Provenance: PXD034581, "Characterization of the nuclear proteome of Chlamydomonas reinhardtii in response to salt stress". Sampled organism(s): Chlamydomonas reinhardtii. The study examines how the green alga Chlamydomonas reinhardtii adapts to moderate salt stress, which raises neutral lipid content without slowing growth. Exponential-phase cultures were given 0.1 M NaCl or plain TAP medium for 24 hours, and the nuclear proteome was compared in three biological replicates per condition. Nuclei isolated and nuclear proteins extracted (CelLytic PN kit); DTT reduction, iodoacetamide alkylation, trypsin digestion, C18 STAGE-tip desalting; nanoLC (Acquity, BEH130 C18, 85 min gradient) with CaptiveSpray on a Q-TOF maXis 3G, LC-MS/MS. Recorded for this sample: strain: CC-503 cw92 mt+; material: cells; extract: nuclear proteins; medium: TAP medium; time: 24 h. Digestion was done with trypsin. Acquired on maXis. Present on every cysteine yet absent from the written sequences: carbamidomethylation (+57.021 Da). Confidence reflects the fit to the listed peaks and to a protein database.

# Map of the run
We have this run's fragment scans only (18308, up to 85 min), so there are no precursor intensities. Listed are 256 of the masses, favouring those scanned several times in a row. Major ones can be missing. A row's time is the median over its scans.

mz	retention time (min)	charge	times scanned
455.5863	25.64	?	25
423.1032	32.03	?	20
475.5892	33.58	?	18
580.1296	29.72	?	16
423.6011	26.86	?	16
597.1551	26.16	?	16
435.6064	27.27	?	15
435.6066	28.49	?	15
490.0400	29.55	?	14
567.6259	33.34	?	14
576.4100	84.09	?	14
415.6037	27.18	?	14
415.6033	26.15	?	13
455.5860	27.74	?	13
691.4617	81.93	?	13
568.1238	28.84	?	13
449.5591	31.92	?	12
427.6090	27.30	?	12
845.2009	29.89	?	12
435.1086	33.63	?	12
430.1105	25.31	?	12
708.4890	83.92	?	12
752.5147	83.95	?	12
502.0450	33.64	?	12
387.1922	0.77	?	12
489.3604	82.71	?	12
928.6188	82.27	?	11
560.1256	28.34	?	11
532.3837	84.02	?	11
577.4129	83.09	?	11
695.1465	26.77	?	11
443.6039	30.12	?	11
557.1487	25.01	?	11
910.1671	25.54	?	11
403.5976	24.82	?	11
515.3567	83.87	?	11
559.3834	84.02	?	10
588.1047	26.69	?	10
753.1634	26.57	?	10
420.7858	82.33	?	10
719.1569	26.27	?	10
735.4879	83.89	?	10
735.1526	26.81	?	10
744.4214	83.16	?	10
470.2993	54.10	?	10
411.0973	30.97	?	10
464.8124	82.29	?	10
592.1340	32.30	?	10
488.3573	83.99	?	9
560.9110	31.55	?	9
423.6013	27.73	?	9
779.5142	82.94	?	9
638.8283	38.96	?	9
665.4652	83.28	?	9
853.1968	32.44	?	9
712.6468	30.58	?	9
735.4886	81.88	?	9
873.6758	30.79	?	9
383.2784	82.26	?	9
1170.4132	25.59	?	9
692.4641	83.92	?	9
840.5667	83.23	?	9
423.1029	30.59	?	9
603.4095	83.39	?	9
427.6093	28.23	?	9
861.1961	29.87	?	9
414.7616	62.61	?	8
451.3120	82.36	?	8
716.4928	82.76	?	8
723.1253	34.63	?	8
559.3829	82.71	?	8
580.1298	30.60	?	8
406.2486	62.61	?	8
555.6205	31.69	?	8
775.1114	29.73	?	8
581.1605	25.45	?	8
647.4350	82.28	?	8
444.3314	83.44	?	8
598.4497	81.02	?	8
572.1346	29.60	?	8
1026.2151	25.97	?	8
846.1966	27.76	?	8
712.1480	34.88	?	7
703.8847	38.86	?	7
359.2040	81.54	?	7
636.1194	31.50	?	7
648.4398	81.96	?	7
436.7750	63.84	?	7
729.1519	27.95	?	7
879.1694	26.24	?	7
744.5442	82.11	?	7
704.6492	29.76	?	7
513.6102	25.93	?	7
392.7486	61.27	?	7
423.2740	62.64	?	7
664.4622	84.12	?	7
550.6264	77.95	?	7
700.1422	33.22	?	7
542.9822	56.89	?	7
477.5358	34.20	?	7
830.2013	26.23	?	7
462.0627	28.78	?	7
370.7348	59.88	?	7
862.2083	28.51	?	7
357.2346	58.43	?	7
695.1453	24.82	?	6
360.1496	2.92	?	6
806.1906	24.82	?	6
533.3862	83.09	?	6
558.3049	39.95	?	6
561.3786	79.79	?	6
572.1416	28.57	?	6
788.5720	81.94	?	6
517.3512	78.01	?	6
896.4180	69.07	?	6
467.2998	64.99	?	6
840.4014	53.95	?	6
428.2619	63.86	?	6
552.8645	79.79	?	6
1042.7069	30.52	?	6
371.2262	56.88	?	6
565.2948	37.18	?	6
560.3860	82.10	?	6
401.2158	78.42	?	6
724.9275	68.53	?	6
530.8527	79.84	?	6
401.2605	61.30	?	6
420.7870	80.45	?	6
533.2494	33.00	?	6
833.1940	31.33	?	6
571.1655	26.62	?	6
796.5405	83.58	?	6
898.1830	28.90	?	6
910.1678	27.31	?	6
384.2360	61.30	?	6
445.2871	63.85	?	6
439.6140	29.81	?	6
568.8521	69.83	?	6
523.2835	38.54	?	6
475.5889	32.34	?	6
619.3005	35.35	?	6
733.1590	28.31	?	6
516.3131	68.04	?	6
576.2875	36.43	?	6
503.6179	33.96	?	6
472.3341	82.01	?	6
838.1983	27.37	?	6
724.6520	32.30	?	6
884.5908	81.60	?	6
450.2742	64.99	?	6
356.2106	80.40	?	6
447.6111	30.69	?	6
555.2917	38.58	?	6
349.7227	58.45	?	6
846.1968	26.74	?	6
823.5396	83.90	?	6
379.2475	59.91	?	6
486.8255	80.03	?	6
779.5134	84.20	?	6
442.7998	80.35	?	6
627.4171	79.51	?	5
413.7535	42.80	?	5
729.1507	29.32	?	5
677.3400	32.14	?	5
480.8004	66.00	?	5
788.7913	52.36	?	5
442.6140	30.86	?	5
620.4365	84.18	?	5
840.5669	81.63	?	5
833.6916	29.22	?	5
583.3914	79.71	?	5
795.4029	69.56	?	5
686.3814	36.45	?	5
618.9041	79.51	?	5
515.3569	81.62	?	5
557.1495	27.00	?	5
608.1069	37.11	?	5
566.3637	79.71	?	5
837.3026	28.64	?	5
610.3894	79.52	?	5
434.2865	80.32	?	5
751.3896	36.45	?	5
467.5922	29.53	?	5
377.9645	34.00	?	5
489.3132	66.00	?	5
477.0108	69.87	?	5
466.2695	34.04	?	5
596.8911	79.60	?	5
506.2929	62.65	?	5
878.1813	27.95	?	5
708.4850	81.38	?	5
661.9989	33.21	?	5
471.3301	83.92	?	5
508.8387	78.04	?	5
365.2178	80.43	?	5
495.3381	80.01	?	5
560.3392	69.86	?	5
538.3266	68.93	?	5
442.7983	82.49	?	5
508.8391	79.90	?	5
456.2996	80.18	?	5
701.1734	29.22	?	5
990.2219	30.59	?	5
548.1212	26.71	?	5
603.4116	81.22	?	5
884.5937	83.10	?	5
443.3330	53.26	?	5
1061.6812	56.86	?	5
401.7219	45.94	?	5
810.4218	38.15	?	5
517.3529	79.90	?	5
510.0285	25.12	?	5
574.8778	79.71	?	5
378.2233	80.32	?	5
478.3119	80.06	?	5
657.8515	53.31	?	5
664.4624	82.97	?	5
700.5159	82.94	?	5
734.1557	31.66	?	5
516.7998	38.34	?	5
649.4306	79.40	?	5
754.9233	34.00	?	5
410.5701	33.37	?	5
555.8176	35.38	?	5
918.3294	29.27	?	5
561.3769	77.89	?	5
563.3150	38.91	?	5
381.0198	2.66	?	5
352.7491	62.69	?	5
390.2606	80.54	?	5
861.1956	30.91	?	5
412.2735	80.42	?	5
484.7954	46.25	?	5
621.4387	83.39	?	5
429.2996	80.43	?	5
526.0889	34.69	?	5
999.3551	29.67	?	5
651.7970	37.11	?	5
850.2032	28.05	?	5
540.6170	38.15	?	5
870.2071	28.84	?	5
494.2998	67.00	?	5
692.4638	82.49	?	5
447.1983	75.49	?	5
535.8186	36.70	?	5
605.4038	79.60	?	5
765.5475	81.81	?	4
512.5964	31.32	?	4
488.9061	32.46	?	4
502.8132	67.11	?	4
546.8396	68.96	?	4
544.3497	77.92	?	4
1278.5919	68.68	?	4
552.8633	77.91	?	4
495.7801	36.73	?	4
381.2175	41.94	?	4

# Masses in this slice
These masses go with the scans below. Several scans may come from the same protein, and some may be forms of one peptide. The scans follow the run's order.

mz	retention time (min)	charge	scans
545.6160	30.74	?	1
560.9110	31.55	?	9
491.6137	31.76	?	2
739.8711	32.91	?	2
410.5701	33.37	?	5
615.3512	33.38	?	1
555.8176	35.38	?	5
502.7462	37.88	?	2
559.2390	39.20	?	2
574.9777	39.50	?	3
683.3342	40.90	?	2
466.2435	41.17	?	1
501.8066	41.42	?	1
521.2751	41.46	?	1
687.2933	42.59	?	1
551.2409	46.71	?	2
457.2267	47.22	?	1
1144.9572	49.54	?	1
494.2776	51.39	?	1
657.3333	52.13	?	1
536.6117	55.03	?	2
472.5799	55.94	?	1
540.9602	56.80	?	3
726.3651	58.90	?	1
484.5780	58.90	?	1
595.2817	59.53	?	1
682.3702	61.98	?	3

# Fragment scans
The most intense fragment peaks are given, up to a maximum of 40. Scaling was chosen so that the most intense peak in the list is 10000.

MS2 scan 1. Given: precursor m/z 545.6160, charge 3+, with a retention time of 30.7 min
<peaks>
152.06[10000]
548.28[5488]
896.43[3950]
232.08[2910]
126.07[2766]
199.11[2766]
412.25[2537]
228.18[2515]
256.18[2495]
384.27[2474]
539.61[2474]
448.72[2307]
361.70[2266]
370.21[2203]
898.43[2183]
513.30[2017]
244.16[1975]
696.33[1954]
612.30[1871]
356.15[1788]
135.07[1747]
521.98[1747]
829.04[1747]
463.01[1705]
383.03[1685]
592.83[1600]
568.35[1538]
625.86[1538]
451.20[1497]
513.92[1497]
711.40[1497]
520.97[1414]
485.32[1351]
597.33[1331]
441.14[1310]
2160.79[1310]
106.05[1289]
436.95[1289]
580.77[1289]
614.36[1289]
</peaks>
Match: RVKEPEPEEEPAPK
ID confidence: good
Alternative assignments: none in contention
Annotation:
a2	228.18
y2	244.16
b2	256.18
b6++	370.21
b3	384.27
y4	412.25
y8++	448.72
a4	485.32
b4	513.30
prec-H2O+++	539.61
b10++	612.30
b12++	696.33
y8	896.43

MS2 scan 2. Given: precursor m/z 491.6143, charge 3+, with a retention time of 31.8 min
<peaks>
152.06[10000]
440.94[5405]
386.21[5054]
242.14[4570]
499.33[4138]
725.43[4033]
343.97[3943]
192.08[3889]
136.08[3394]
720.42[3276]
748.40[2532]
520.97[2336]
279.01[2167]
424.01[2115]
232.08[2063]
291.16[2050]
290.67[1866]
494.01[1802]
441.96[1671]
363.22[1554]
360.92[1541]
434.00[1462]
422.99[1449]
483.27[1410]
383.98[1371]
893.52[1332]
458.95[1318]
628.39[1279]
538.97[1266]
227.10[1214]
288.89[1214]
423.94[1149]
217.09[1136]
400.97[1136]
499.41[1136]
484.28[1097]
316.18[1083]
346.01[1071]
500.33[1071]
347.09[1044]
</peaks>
Match: SRAAPPPAPEPVKR
ID confidence: good
Alternative assignments: none in contention
Annotation:
b5++	242.14
b6++	290.67
y6++	363.22
b4	386.21
b5	483.27
y4	499.33
y5	628.39
a8	720.42
y6	725.43
b8	748.40
y8	893.52

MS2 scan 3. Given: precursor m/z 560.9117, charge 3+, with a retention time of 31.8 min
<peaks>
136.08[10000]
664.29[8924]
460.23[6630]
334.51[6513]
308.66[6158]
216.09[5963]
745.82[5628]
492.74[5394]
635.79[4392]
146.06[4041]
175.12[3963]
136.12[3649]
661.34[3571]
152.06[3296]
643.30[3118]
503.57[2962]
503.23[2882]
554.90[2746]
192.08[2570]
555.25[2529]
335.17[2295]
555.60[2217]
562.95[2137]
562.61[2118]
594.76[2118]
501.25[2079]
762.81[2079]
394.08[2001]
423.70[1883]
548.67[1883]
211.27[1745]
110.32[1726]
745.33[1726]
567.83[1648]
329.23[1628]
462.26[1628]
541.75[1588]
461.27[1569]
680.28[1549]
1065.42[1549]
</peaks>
Match: [Acetyl]-MYGGGGDRGGDRGGGGGR
ID confidence: tentative
Alternative assignments: none in contention
Annotation:
Imm-Y	136.08
a1	146.06
y1	175.12
y7++	308.66
y6	460.23
y11-NH3++	492.74
y11++	501.25
y17+++	503.23
prec-H2O+++	554.90
prec-NH3+++	555.25
y15-NH3++	635.79
y16-NH3++	664.29
y17-H2O++	745.33
y17-NH3++	745.82
b11	1065.42

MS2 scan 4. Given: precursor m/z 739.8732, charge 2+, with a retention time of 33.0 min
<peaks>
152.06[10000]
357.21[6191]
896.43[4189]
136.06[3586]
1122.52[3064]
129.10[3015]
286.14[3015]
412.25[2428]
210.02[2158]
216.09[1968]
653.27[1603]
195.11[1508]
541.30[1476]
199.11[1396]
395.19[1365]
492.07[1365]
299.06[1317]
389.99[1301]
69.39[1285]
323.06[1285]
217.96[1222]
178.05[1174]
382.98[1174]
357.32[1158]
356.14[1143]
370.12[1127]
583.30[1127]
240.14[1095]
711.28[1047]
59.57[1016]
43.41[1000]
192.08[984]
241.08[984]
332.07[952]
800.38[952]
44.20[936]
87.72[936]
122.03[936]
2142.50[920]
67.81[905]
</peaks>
Compared with scan 1, this peptide measures about 156.09 Da lighter. The peaks in common include scan 1's y4 and y8. Moved by the same mass: scan 1's b4 to 357.21 (b3 here).
Match: VKEPEPEEEPAPK
ID confidence: good
Alternative assignments: none in contention
Annotation:
b3	357.21
y4	412.25
y5	541.30
b5	583.30
internal PEEEPA	653.27
internal PEPEEE	711.28
y8	896.43
y10	1122.52

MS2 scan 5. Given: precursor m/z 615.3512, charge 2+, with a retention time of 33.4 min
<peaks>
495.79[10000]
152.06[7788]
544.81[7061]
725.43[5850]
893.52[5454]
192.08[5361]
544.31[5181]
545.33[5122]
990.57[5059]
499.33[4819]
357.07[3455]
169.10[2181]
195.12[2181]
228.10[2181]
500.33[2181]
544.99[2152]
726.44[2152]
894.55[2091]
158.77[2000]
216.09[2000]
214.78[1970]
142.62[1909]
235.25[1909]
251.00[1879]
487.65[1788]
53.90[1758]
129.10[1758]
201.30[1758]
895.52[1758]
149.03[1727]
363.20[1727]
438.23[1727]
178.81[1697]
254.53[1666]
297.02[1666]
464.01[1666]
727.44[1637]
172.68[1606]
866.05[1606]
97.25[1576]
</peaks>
Against scan 2, the neutral mass is about 243.13 Da lighter. The peaks in common include scan 2's y4, y6 and y8.
Match: AAPPPAPEPVKR
ID confidence: good
Alternative assignments: none in contention
Annotation:
internal APPP	363.20
y9++	495.79
y4	499.33
y10++	544.31
y6	725.43
y8	893.52
y9	990.57

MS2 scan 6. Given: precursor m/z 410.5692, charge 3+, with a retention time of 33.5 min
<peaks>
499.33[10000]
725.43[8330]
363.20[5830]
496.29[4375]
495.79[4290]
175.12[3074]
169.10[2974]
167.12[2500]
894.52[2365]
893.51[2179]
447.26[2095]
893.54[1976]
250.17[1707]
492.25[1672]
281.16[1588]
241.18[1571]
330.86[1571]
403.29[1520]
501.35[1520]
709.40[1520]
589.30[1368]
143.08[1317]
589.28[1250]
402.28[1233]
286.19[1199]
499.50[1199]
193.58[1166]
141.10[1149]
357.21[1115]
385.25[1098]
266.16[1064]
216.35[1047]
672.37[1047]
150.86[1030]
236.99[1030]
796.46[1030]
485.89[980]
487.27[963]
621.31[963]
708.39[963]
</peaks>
Same neutral mass as scan 5, in a different charge state and at about the same time. The peaks in common include that scan's y4, y6, y8 and y9++.
Match: AAPPPAPEPVKR
ID confidence: firm
Alternative assignments: none in contention
Annotation:
internal AP-CO	141.10
b2	143.08
internal AP	169.10
y1	175.12
y4++	250.17
y2-NH3	286.19
y9+++	330.86
internal APPP	363.20
y3-NH3	385.25
y3	402.28
y8++	447.26
b6-H2O	487.27
y9++	495.79
y9++ M+1	496.29
y4	499.33
y6	725.43
y7	796.46
y8	893.51

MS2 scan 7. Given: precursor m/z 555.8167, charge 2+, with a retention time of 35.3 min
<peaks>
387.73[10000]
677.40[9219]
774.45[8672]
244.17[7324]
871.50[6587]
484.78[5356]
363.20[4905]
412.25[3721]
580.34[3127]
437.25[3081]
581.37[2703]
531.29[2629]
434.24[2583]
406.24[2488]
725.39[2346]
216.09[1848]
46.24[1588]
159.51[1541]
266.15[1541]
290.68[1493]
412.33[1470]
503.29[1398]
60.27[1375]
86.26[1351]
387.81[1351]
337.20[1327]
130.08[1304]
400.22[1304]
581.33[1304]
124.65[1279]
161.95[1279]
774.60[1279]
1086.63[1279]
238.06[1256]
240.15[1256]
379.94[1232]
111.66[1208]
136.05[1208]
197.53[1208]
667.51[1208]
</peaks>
Match: AAPPPPPAPAPK
ID confidence: firm
Alternative assignments: none in contention
Annotation:
y1-NH3	130.08
y2	244.17
internal APP	266.15
y6++	290.68
internal APPP	363.20
y8++	387.73
a5	406.24
y4	412.25
b5	434.24
y10++	484.78
b6	531.29
y6	580.34
y7	677.40
y8	774.45
y9	871.50

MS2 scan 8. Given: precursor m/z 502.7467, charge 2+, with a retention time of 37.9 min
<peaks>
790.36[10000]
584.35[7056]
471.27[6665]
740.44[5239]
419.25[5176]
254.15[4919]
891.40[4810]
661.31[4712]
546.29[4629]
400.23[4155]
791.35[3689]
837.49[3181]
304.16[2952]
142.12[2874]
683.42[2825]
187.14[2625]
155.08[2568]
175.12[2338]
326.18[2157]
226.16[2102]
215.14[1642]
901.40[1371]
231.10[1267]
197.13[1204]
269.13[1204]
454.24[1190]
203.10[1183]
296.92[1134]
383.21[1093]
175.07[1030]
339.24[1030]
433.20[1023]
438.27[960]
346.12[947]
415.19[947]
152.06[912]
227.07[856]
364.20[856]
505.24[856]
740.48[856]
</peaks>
Match: LTEDLEER
ID confidence: firm
Alternative assignments: none in contention
Annotation:
y1	175.12
a2	187.14
b2-H2O	197.13
b2	215.14
y2	304.16
internal TED	346.12
y3-H2O	415.19
y3	433.20
y4	546.29
y5	661.31
y6	790.36
y7	891.40

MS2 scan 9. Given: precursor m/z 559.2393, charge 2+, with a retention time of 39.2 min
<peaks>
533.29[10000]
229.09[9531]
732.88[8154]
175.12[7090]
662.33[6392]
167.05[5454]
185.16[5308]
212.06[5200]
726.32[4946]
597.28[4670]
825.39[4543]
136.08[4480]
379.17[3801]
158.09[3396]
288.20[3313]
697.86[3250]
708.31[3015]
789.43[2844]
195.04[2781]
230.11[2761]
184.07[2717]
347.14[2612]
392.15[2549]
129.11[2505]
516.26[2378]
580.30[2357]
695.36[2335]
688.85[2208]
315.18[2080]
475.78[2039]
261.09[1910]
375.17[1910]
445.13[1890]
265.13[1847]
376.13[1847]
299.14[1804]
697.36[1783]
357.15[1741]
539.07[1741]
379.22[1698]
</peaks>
Match: NNYEFAGM[Oxidation]R
ID confidence: firm
Alternative assignments: none in contention
Annotation:
Imm-Y	136.08
y1-NH3	158.09
y1	175.12
b2-NH3	212.06
b2	229.09
y5++	299.14
y3-CH4SO	315.18
y3	379.17
b3	392.15
y5	597.28
y6-CH4SO	662.33
y6-H2O	708.31
y6	726.32
y7-CH4SO	825.39

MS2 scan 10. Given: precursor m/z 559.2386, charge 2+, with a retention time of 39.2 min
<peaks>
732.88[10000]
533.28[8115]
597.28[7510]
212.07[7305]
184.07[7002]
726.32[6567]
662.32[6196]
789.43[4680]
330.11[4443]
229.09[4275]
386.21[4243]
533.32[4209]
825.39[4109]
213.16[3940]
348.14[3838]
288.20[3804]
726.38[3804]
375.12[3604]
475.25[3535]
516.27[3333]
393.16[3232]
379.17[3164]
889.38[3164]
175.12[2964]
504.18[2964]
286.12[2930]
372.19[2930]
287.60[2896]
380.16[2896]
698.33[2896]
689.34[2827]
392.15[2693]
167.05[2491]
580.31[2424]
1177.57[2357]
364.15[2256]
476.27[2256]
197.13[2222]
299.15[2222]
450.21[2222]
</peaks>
The same precursor as scan 9 and at about the same time. Recurring here: that scan's b2, b3, y1, y5 and y6.
Match: NNYEFAGM[Oxidation]R
ID confidence: firm
Alternative assignments: none in contention
Annotation:
y1	175.12
b2-NH3	212.07
b2	229.09
a3	364.15
b3-NH3	375.12
y4-CH4SO	386.21
b3	392.15
y4	450.21
y5-CH4SO	533.28
y5	597.28
y6	726.32
y7	889.38

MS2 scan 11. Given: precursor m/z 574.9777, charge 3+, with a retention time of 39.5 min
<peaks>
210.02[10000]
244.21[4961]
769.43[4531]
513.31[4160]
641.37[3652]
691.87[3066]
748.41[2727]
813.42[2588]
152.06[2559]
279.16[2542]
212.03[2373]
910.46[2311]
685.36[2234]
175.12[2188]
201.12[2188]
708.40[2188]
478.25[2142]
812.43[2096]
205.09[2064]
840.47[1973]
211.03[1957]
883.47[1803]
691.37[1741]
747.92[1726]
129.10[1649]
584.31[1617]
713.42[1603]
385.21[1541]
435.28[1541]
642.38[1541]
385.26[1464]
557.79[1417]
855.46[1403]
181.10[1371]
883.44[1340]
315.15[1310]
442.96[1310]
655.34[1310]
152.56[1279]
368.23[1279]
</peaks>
Match: VEIARGGEAAGAQQPLR
ID confidence: firm
Alternative assignments: none in contention
Annotation:
y1	175.12
a2	201.12
y3-NH3	368.23
y3	385.26
y4	513.31
y5	641.37
y14++	691.37
y15++	747.92
y7	769.43
b8	812.43
y8	840.47
b9	883.47

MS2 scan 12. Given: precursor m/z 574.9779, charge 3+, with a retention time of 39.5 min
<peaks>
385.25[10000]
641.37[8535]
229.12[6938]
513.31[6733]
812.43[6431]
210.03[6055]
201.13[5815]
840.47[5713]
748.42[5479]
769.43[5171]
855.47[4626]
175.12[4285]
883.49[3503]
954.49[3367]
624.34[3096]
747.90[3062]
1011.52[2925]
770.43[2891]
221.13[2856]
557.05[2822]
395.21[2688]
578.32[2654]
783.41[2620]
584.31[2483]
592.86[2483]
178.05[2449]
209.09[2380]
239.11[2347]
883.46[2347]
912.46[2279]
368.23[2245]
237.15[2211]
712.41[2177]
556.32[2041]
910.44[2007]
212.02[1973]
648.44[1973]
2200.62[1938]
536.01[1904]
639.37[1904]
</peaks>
The same precursor as scan 11 and at about the same time. Shared peaks include that scan's b8, b9, y1, y3, y4, y5, y7 and y8.
Match: VEIARGGEAAGAQQPLR
ID confidence: firm
Alternative assignments: none in contention
Annotation:
y1	175.12
a2	201.13
b2	229.12
y3-NH3	368.23
y3	385.25
y4	513.31
y5-NH3	624.34
y5	641.37
y6	712.41
y15++	747.90
y7	769.43
b8	812.43
y8	840.47
a9	855.47
b9	883.46
b10	954.49
b11	1011.52

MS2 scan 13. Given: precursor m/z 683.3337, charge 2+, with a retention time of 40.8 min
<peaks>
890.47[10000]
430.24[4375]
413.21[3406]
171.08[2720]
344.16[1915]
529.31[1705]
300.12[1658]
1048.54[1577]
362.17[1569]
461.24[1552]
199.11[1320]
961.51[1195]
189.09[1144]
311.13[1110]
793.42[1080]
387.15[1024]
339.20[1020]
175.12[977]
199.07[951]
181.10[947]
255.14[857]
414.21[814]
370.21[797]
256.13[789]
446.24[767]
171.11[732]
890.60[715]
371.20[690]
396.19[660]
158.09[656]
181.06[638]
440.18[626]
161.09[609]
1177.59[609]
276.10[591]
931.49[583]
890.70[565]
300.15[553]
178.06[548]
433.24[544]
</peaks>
Match: STESAPTYVPGTR
ID confidence: firm
Alternative assignments: none in contention
Annotation:
y1-NH3	158.09
a2	161.09
b2-H2O	171.08
internal PT-CO	171.11
y1	175.12
internal PT-H2O	181.10
b2	189.09
internal PT	199.11
internal SAP	256.13
b3-H2O	300.12
internal PTY-H2O	344.16
internal PTY	362.17
b4-H2O	387.15
y4-NH3	413.21
y4	430.24
internal PTYV	461.24
y5	529.31
y7	793.42
y8	890.47
y9	961.51
y10	1048.54
y11	1177.59

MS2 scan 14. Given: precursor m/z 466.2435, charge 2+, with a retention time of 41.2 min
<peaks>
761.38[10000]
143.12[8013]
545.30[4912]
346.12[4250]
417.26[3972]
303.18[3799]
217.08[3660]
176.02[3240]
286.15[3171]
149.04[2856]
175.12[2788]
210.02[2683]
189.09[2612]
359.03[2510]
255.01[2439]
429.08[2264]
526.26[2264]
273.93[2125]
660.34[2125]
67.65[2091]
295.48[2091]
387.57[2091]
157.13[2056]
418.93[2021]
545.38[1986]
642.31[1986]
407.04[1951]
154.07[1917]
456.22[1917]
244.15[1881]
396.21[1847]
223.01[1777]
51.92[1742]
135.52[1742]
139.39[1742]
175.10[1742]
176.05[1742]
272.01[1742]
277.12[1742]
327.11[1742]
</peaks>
Match: GITDEIQR
ID confidence: fair
Alternative assignments: none in contention
Annotation:
a2	143.12
y1	175.12
y2-NH3	286.15
y2	303.18
internal TDE	346.12
y4	545.30
y5-H2O	642.31
y6	761.38

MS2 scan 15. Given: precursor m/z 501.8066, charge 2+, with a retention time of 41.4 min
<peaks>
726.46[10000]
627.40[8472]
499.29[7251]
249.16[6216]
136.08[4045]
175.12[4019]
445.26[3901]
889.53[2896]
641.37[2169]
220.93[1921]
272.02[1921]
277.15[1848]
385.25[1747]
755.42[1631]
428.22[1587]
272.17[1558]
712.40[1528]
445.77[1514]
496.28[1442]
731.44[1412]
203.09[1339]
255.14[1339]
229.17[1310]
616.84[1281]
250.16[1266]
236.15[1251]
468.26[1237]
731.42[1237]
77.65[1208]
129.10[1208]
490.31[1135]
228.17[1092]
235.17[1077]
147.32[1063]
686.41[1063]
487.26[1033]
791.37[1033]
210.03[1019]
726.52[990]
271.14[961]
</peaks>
Match: LYVKNLPR
ID confidence: firm
Alternative assignments: none in contention
Annotation:
y1	175.12
internal VK	228.17
a2	249.16
y2-NH3	255.14
y2	272.17
b2	277.15
y3	385.25
y7++	445.26
y4	499.29
y5	627.40
y6	726.46
b6	731.44
y7	889.53

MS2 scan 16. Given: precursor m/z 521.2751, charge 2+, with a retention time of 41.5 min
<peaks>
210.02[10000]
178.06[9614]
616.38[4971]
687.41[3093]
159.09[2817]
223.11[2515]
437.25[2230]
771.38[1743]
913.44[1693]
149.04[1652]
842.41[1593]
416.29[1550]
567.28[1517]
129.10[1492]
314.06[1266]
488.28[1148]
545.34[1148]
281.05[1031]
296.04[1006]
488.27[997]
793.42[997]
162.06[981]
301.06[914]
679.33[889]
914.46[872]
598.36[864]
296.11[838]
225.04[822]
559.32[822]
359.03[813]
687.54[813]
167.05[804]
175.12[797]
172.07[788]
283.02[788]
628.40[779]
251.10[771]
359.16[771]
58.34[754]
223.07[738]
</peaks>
Match: KAAGFFGTSR
ID confidence: good
Alternative assignments: none in contention
Annotation:
y1	175.12
y5	567.28
y7	771.38
y8	842.41
y9	913.44

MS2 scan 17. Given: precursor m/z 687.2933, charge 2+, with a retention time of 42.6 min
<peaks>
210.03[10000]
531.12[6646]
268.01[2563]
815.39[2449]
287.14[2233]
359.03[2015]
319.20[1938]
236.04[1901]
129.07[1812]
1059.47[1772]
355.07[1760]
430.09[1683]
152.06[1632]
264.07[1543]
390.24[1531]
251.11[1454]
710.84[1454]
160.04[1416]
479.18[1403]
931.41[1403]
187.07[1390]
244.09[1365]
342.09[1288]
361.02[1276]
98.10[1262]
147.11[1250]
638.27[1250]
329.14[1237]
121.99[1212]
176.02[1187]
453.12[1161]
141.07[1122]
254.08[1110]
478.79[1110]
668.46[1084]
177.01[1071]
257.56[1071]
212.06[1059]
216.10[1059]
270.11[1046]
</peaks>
Match: AGGEEDDFYATAK
ID confidence: good
Alternative assignments: none in contention
Annotation:
y1	147.11
y3	319.20
y4	390.24
y7	815.39
y9	1059.47

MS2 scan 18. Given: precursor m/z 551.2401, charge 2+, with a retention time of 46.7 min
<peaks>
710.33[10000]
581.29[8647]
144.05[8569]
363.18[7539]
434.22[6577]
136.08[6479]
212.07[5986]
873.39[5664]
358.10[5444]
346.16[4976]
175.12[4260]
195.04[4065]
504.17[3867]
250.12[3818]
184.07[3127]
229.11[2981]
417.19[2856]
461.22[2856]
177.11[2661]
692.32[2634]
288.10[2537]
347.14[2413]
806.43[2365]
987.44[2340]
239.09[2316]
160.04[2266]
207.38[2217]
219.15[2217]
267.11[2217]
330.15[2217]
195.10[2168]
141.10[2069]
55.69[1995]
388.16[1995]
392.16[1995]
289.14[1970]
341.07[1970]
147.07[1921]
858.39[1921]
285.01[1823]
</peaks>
Against scan 10, the neutral mass is about 16.00 Da lighter. Shared peaks include that scan's b3 and y1. Moved by the same mass: that scan's y4 to 434.22, y5 to 581.29, y6 to 710.33, y7 to 873.39.
Match: NNYEFAGMR
ID confidence: firm
Alternative assignments: none in contention
Annotation:
y1	175.12
b2-NH3	212.07
y2-NH3	289.14
y3-NH3	346.16
y3	363.18
b3	392.16
y4-NH3	417.19
y4	434.22
b4-NH3	504.17
y5	581.29
y6-H2O	692.32
y6	710.33
y7	873.39
y8	987.44

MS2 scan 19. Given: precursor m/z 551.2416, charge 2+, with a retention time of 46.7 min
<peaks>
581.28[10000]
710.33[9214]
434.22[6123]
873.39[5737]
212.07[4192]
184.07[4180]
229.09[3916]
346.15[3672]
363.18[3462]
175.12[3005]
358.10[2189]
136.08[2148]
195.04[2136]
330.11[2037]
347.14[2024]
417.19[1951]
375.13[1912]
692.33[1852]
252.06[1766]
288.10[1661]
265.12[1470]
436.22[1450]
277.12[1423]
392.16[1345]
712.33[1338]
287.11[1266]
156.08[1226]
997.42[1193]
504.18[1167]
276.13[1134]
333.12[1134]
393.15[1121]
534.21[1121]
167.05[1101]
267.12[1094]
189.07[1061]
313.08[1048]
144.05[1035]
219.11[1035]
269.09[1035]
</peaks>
The same precursor as scan 18 and at about the same time. Shared peaks include scan 18's b3, y1, y3, y4, y5, y6 and y7.
Match: NNYEFAGMR
ID confidence: firm
Alternative assignments: none in contention
Annotation:
y1	175.12
internal GM	189.07
b2-NH3	212.07
b2	229.09
internal FAG	276.13
y3-NH3	346.15
y3	363.18
b3-NH3	375.13
b3	392.16
y4-NH3	417.19
y4	434.22
b4-NH3	504.18
y5	581.28
y6	710.33
y7	873.39

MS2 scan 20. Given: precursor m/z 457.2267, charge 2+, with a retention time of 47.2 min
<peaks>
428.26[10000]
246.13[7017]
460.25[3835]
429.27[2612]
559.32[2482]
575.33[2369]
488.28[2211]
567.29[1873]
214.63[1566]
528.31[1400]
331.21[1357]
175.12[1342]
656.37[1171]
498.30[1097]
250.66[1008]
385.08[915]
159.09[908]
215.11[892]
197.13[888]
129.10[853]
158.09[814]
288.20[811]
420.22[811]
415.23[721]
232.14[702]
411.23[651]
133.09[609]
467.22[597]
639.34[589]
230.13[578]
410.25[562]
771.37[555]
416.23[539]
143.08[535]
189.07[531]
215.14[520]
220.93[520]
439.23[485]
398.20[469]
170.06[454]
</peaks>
Compared with scan 16, this peptide measures about 128.10 Da lighter. The peaks in common include that scan's y1, y5 and y7.
Match: AAGFFGTSR
ID confidence: good
Alternative assignments: none in contention
Annotation:
b2	143.08
y1-NH3	158.09
y1	175.12
y4	420.22
y5	567.29
y7	771.37

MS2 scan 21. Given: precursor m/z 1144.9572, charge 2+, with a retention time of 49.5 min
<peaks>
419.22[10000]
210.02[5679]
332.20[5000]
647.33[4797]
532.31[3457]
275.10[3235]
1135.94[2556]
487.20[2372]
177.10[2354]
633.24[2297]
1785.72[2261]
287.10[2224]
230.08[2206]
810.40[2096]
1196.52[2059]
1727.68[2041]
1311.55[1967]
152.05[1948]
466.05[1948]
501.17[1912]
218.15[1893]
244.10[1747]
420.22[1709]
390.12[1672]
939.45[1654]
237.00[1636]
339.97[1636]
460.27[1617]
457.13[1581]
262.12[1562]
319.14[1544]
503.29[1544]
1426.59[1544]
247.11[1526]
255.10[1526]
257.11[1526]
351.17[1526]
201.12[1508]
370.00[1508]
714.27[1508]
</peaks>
Match: DGAGGFGGDEDDGAEEYDLSGGAK
ID confidence: good
Alternative assignments: none in contention
Annotation:
y2-NH3	201.12
y2	218.15
internal GGD	230.08
internal GGF	262.12
internal GGFG	319.14
y4	332.20
y5	419.22
b6-H2O	487.20
y6	532.31
y7	647.33
y8	810.40
y9	939.45
prec-H2O++	1135.94
y13	1311.55
y14	1426.59
y17	1727.68

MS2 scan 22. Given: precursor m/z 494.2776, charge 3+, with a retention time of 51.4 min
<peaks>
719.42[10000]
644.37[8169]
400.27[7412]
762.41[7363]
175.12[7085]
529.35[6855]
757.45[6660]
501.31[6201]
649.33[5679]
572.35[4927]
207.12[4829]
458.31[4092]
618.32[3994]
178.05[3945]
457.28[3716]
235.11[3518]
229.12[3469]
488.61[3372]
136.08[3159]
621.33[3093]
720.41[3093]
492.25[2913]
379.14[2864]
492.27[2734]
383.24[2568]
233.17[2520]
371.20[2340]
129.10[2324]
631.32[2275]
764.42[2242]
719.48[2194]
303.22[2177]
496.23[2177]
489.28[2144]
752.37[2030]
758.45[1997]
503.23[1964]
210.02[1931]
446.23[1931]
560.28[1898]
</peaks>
Match: KGTGFSALFATPKR
ID confidence: firm
Alternative assignments: none in contention
Annotation:
y1	175.12
y2	303.22
y3-NH3	383.24
y3	400.27
prec-NH3+++	488.61
y4	501.31
b6-H2O	560.28
y5	572.35
b7-H2O	631.32
b7	649.33
y6	719.42
b8	762.41

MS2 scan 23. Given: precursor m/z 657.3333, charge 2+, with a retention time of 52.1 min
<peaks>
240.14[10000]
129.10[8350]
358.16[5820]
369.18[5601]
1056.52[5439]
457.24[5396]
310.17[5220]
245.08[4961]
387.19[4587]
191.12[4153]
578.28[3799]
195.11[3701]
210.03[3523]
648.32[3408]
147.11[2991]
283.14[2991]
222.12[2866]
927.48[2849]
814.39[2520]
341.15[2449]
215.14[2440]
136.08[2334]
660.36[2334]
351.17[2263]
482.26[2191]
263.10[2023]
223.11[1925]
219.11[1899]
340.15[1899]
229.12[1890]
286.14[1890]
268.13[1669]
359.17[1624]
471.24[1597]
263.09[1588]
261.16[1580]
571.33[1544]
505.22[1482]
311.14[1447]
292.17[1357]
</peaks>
Match: EKELDEIFYK
ID confidence: firm
Alternative assignments: none in contention
Annotation:
y1-H2O	129.10
Imm-Y	136.08
y1	147.11
internal LD	229.12
b2-H2O	240.14
internal FY-CO	283.14
y2	310.17
internal FY	311.14
internal ELD-H2O	340.15
internal ELD	358.16
b3-H2O	369.18
b3	387.19
y3	457.24
internal LDEI	471.24
b4-H2O	482.26
prec-H2O++	648.32
y6	814.39
y7	927.48
y8	1056.52

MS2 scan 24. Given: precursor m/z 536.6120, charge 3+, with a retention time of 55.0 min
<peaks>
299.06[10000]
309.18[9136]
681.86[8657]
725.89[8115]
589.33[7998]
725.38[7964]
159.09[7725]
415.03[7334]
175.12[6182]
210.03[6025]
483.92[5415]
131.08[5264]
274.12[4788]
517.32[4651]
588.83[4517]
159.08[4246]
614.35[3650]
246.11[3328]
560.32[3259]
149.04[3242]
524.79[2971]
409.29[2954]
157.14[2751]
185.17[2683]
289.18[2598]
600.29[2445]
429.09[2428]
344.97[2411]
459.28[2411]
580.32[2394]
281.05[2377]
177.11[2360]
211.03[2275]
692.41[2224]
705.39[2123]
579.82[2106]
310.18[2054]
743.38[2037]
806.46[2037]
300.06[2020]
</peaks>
Match: SASWQDLKDFVRR
ID confidence: firm
Alternative assignments: none in contention
Annotation:
a2	131.08
b2	159.08
Imm-W	159.09
y1	175.12
b3	246.11
y4++	289.18
y11+++	483.92
y8++	524.79
y4-NH3	560.32
y9-H2O++	579.82
y9-NH3++	580.32
y9++	588.83
y10++	681.86
y11++	725.38

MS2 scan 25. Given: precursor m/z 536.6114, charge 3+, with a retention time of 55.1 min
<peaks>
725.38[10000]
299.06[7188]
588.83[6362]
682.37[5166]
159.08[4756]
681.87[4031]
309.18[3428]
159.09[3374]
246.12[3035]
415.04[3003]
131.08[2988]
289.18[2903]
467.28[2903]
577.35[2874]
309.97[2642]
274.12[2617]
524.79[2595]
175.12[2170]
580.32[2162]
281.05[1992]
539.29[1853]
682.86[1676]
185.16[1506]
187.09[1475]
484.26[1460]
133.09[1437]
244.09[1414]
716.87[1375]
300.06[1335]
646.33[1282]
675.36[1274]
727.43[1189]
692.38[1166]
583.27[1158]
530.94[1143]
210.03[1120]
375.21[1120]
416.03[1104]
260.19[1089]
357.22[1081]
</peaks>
Same precursor as scan 24 and at about the same time. Recurring here: scan 24's b2, y1, y4++, y8++, y9++, y10++ and y11++.
Match: SASWQDLKDFVRR
ID confidence: firm
Alternative assignments: none in contention
Annotation:
a2	131.08
b2	159.08
Imm-W	159.09
y1	175.12
internal QD	244.09
internal SW-CO	246.12
internal SW	274.12
y4++	289.18
y7++	467.28
y8++	524.79
prec-NH3+++	530.94
y4	577.35
y9++	588.83
y5-NH3	675.36
y10++	681.87
y10++ M+1	682.37
y5	692.38
y11-NH3++	716.87
y11++	725.38

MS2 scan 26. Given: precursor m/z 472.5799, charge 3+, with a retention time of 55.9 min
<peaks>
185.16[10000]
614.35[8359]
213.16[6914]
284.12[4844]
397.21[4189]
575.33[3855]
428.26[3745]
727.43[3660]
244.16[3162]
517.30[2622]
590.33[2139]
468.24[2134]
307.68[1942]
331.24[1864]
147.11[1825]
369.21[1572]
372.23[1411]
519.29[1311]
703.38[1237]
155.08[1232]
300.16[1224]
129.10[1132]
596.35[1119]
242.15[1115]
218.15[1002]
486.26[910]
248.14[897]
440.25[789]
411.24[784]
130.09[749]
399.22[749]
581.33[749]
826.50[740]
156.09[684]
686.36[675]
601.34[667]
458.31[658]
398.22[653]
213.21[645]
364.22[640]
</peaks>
Match: KTGTGFSFAFGAPK
ID confidence: good
Alternative assignments: none in contention
Annotation:
y1-H2O	129.10
y1-NH3	130.09
y1	147.11
y2	244.16
y4	372.23
y9++	486.26
y5	519.29
y6	590.33

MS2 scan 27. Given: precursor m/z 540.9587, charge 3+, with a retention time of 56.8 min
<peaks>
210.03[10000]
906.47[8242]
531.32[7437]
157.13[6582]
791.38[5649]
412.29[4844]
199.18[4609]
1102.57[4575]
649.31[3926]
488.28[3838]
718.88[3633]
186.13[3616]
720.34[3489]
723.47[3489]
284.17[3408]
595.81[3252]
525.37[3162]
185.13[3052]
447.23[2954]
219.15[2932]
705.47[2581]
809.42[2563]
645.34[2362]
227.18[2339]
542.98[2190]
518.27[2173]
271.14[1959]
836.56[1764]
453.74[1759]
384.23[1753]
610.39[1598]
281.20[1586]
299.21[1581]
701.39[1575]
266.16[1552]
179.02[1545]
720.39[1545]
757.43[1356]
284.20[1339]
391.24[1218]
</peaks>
Match: AIFVGNLPYDVREK
ID confidence: firm
Alternative assignments: none in contention
Annotation:
a2	157.13
b2	185.13
y4++	266.16
internal VGN	271.14
internal VGNL	384.23
y7++	453.74
b5	488.28
y4	531.32
y10++	595.81
y11++	645.34
y12++	718.88
y6	809.42
y7	906.47

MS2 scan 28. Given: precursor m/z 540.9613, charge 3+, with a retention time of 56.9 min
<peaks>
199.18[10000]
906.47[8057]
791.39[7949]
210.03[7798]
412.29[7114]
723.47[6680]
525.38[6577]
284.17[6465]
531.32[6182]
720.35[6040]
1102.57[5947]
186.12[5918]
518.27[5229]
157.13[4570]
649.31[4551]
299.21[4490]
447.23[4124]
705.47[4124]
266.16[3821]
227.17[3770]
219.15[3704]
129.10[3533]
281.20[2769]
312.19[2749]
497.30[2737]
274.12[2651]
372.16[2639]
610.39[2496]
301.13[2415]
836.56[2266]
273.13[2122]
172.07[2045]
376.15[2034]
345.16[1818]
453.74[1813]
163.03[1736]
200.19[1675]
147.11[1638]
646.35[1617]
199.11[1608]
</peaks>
The same precursor as scan 27 and at about the same time. Recurring here: that scan's y4, y7 and y7++.
Match: AIFVGNLPYDVREK
ID confidence: good
Alternative assignments: none in contention
Annotation:
y1	147.11
a2	157.13
y7++	453.74
y4	531.32
y5	646.35
y7	906.47

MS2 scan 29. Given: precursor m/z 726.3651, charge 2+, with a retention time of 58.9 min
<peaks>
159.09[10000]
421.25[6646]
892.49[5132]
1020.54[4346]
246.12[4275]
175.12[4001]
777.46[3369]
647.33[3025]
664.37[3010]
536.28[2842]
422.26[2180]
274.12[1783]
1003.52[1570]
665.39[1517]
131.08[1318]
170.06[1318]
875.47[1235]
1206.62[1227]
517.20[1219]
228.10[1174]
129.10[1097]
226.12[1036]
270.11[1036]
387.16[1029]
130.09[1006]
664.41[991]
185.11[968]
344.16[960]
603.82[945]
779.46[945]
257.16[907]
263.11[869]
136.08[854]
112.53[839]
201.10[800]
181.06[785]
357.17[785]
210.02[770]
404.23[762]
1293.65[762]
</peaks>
Relative to scan 25, this peptide measures about 156.10 Da lighter. Shared peaks include scan 25's y1. Shifted by that mass, divided by the ion's charge: scan 25's y4 to 421.25 (y3 here), y5 to 536.28 (y4 here), y10++ to 603.82 (y9++ here), y11++ to 647.33 (y10++ here).
Match: SASWQDLKDFVR
ID confidence: firm
Alternative assignments: none in contention
Annotation:
a2	131.08
Imm-W	159.09
y1	175.12
internal SW-CO	246.12
y2-NH3	257.16
internal SW	274.12
y3-NH3	404.23
y3	421.25
internal SWQD	517.20
y4	536.28
y9++	603.82
y10++	647.33
y5	664.37
y6	777.46
y7-NH3	875.47
y7	892.49
y8-NH3	1003.52
y8	1020.54
y9	1206.62
y10	1293.65

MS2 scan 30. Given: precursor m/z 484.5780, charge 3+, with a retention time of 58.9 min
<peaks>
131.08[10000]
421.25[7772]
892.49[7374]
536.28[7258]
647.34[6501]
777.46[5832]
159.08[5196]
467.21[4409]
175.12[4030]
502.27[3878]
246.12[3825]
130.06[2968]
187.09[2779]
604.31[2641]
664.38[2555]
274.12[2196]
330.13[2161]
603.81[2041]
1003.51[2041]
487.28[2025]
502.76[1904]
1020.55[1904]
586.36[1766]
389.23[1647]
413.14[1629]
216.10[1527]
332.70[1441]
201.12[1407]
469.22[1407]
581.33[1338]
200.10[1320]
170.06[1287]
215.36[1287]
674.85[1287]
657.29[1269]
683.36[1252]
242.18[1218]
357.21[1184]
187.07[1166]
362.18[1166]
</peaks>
Same neutral mass as scan 29, at another charge and at about the same time. Recurring here: that scan's y3, y4, y5, y6, y7, y8, y9++ and y10++.
Match: SASWQDLKDFVR
ID confidence: firm
Alternative assignments: none in contention
Annotation:
a2	131.08
b2	159.08
y1	175.12
y5++	332.70
internal DLK	357.21
y6++	389.23
y3	421.25
y8-NH3++	502.27
y4	536.28
y9++	603.81
y9++ M+1	604.31
y10++	647.34
y5	664.38
y6	777.46
y7	892.49
y8-NH3	1003.51
y8	1020.55

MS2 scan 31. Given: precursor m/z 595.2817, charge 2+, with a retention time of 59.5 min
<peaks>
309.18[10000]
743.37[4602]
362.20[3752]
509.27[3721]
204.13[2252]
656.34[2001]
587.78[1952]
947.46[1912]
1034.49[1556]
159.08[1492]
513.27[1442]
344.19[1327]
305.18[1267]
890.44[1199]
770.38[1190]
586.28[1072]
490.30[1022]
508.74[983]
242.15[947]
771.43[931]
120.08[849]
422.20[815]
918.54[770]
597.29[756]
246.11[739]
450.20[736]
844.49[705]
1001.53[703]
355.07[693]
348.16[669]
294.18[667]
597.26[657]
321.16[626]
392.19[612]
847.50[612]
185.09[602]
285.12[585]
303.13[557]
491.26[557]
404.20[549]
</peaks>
Match: AGSGFNFFGTGK
ID confidence: firm
Alternative assignments: none in contention
Annotation:
Imm-F	120.08
y2	204.13
y3	305.18
y4-H2O	344.19
y4	362.20
y5-H2O	491.26
y5	509.27
prec-H2O++	586.28
y6	656.34
y7	770.38

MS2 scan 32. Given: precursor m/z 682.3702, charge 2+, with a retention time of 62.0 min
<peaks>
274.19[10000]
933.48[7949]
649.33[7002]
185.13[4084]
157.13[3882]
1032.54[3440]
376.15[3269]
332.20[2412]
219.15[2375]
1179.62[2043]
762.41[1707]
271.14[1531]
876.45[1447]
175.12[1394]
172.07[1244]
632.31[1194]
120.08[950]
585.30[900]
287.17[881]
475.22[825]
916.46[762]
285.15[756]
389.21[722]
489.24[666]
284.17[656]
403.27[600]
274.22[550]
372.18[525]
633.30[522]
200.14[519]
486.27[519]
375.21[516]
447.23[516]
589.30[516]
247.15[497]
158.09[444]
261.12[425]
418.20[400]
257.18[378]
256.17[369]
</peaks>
Compared with scan 28, the neutral mass is about 257.14 Da lighter. Moved by the same mass: that scan's y4 to 274.19 (y2 here), y5 to 389.21 (y3 here), y7 to 649.33 (y5 here).
Match: AIFVGNLPYDVR
ID confidence: firm
Alternative assignments: none in contention
Annotation:
Imm-F	120.08
a2	157.13
y1-NH3	158.09
internal GN	172.07
y1	175.12
b2	185.13
internal PY	261.12
internal VGN	271.14
y2	274.19
internal GNL	285.15
b3	332.20
y3-NH3	372.18
internal PYD	376.15
y3	389.21
internal PYDV	475.22
internal LPYD	489.24
b6-NH3	585.30
y5-NH3	632.31
y5	649.33
y6	762.41
y7	876.45
y8-NH3	916.46
y8	933.48
y9	1032.54
y10	1179.62

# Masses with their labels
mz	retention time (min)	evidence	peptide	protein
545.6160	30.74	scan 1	RVKEPEPEEEPAPK	Uncharacterized protein (A0A2K3E0L8)
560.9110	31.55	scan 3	[Acetyl]-MYGGGGDRGGDRGGGGGR (uncertain)	RRM domain-containing protein (A8J8W6), if the peptide is right
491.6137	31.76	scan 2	SRAAPPPAPEPVKR	Uncharacterized protein (A0A2K3E0L8)
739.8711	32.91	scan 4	VKEPEPEEEPAPK	Uncharacterized protein (A0A2K3E0L8)
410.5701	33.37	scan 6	AAPPPAPEPVKR	Uncharacterized protein (A0A2K3E0L8)
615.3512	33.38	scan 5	AAPPPAPEPVKR	Uncharacterized protein (A0A2K3E0L8)
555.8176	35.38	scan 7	AAPPPPPAPAPK	Uncharacterized protein (A0A2K3E0L8)
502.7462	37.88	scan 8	LTEDLEER	RRM domain-containing protein (A8J8W6)
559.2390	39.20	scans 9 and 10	NNYEFAGM[Oxidation]R	RRM domain-containing protein (A8J8W6)
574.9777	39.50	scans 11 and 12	VEIARGGEAAGAQQPLR	RRM domain-containing protein (A8J8W6)
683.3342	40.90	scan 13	STESAPTYVPGTR	Uncharacterized protein (A0A2K3E0L8)
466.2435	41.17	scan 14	GITDEIQR (uncertain)	Sas10 C-terminal domain-containing protein (A0A2K3DEF5), if the peptide is right
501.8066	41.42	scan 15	LYVKNLPR	RRM domain-containing protein (A8J8W6)
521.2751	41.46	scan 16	KAAGFFGTSR	Uncharacterized protein (A0A2K3E0L8)
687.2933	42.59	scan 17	AGGEEDDFYATAK	Sas10 C-terminal domain-containing protein (A0A2K3DEF5)
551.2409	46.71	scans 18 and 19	NNYEFAGMR	RRM domain-containing protein (A8J8W6)
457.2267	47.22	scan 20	AAGFFGTSR	Uncharacterized protein (A0A2K3E0L8)
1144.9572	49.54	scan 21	DGAGGFGGDEDDGAEEYDLSGGAK	Sas10 C-terminal domain-containing protein (A0A2K3DEF5)
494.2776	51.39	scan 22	KGTGFSALFATPKR	Uncharacterized protein (A0A2K3E0L8)
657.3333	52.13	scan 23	EKELDEIFYK	RRM domain-containing protein (A8J8W6)
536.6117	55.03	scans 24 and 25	SASWQDLKDFVRR	RRM domain-containing protein (A8J8W6)
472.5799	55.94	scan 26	KTGTGFSFAFGAPK	Uncharacterized protein (A0A2K3E0L8)
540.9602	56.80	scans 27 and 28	AIFVGNLPYDVREK	RRM domain-containing protein (A8J8W6)
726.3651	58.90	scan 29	SASWQDLKDFVR	RRM domain-containing protein (A8J8W6)
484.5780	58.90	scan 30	SASWQDLKDFVR	RRM domain-containing protein (A8J8W6)
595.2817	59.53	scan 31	AGSGFNFFGTGK	Uncharacterized protein (A0A2K3E0L8)
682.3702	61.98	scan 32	AIFVGNLPYDVR	RRM domain-containing protein (A8J8W6)

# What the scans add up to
- Scans 1, 2, 4, 5, 6, 7, 13, 16, 20, 22, 26 and 31: 11 peptides of Uncharacterized protein (CHLRE_02g081250v5, A0A2K3E0L8). These scans cover residues 385-398, 442-453, 539-548, 597-623, 631-642, 649-662 and 731-743 of its 763 residues.
- Scans 8, 9, 10, 11, 12, 15, 18, 19, 23, 24, 25, 27, 28, 29, 30 and 32: 9 peptides of RRM domain-containing protein (CHLRE_06g278239v5, A8J8W6). These scans cover residues 36-57, 94-102, 105-121, 135-155 and 208-215 of its 320 residues. Scan 3 may belong here too.
- Scans 17 and 21: 2 peptides of Sas10 C-terminal domain-containing protein (CHLRE_09g394399v5, A0A2K3DEF5). These scans cover residues 649-672 and 678-690 of its 792 residues. Scan 14 may belong here too.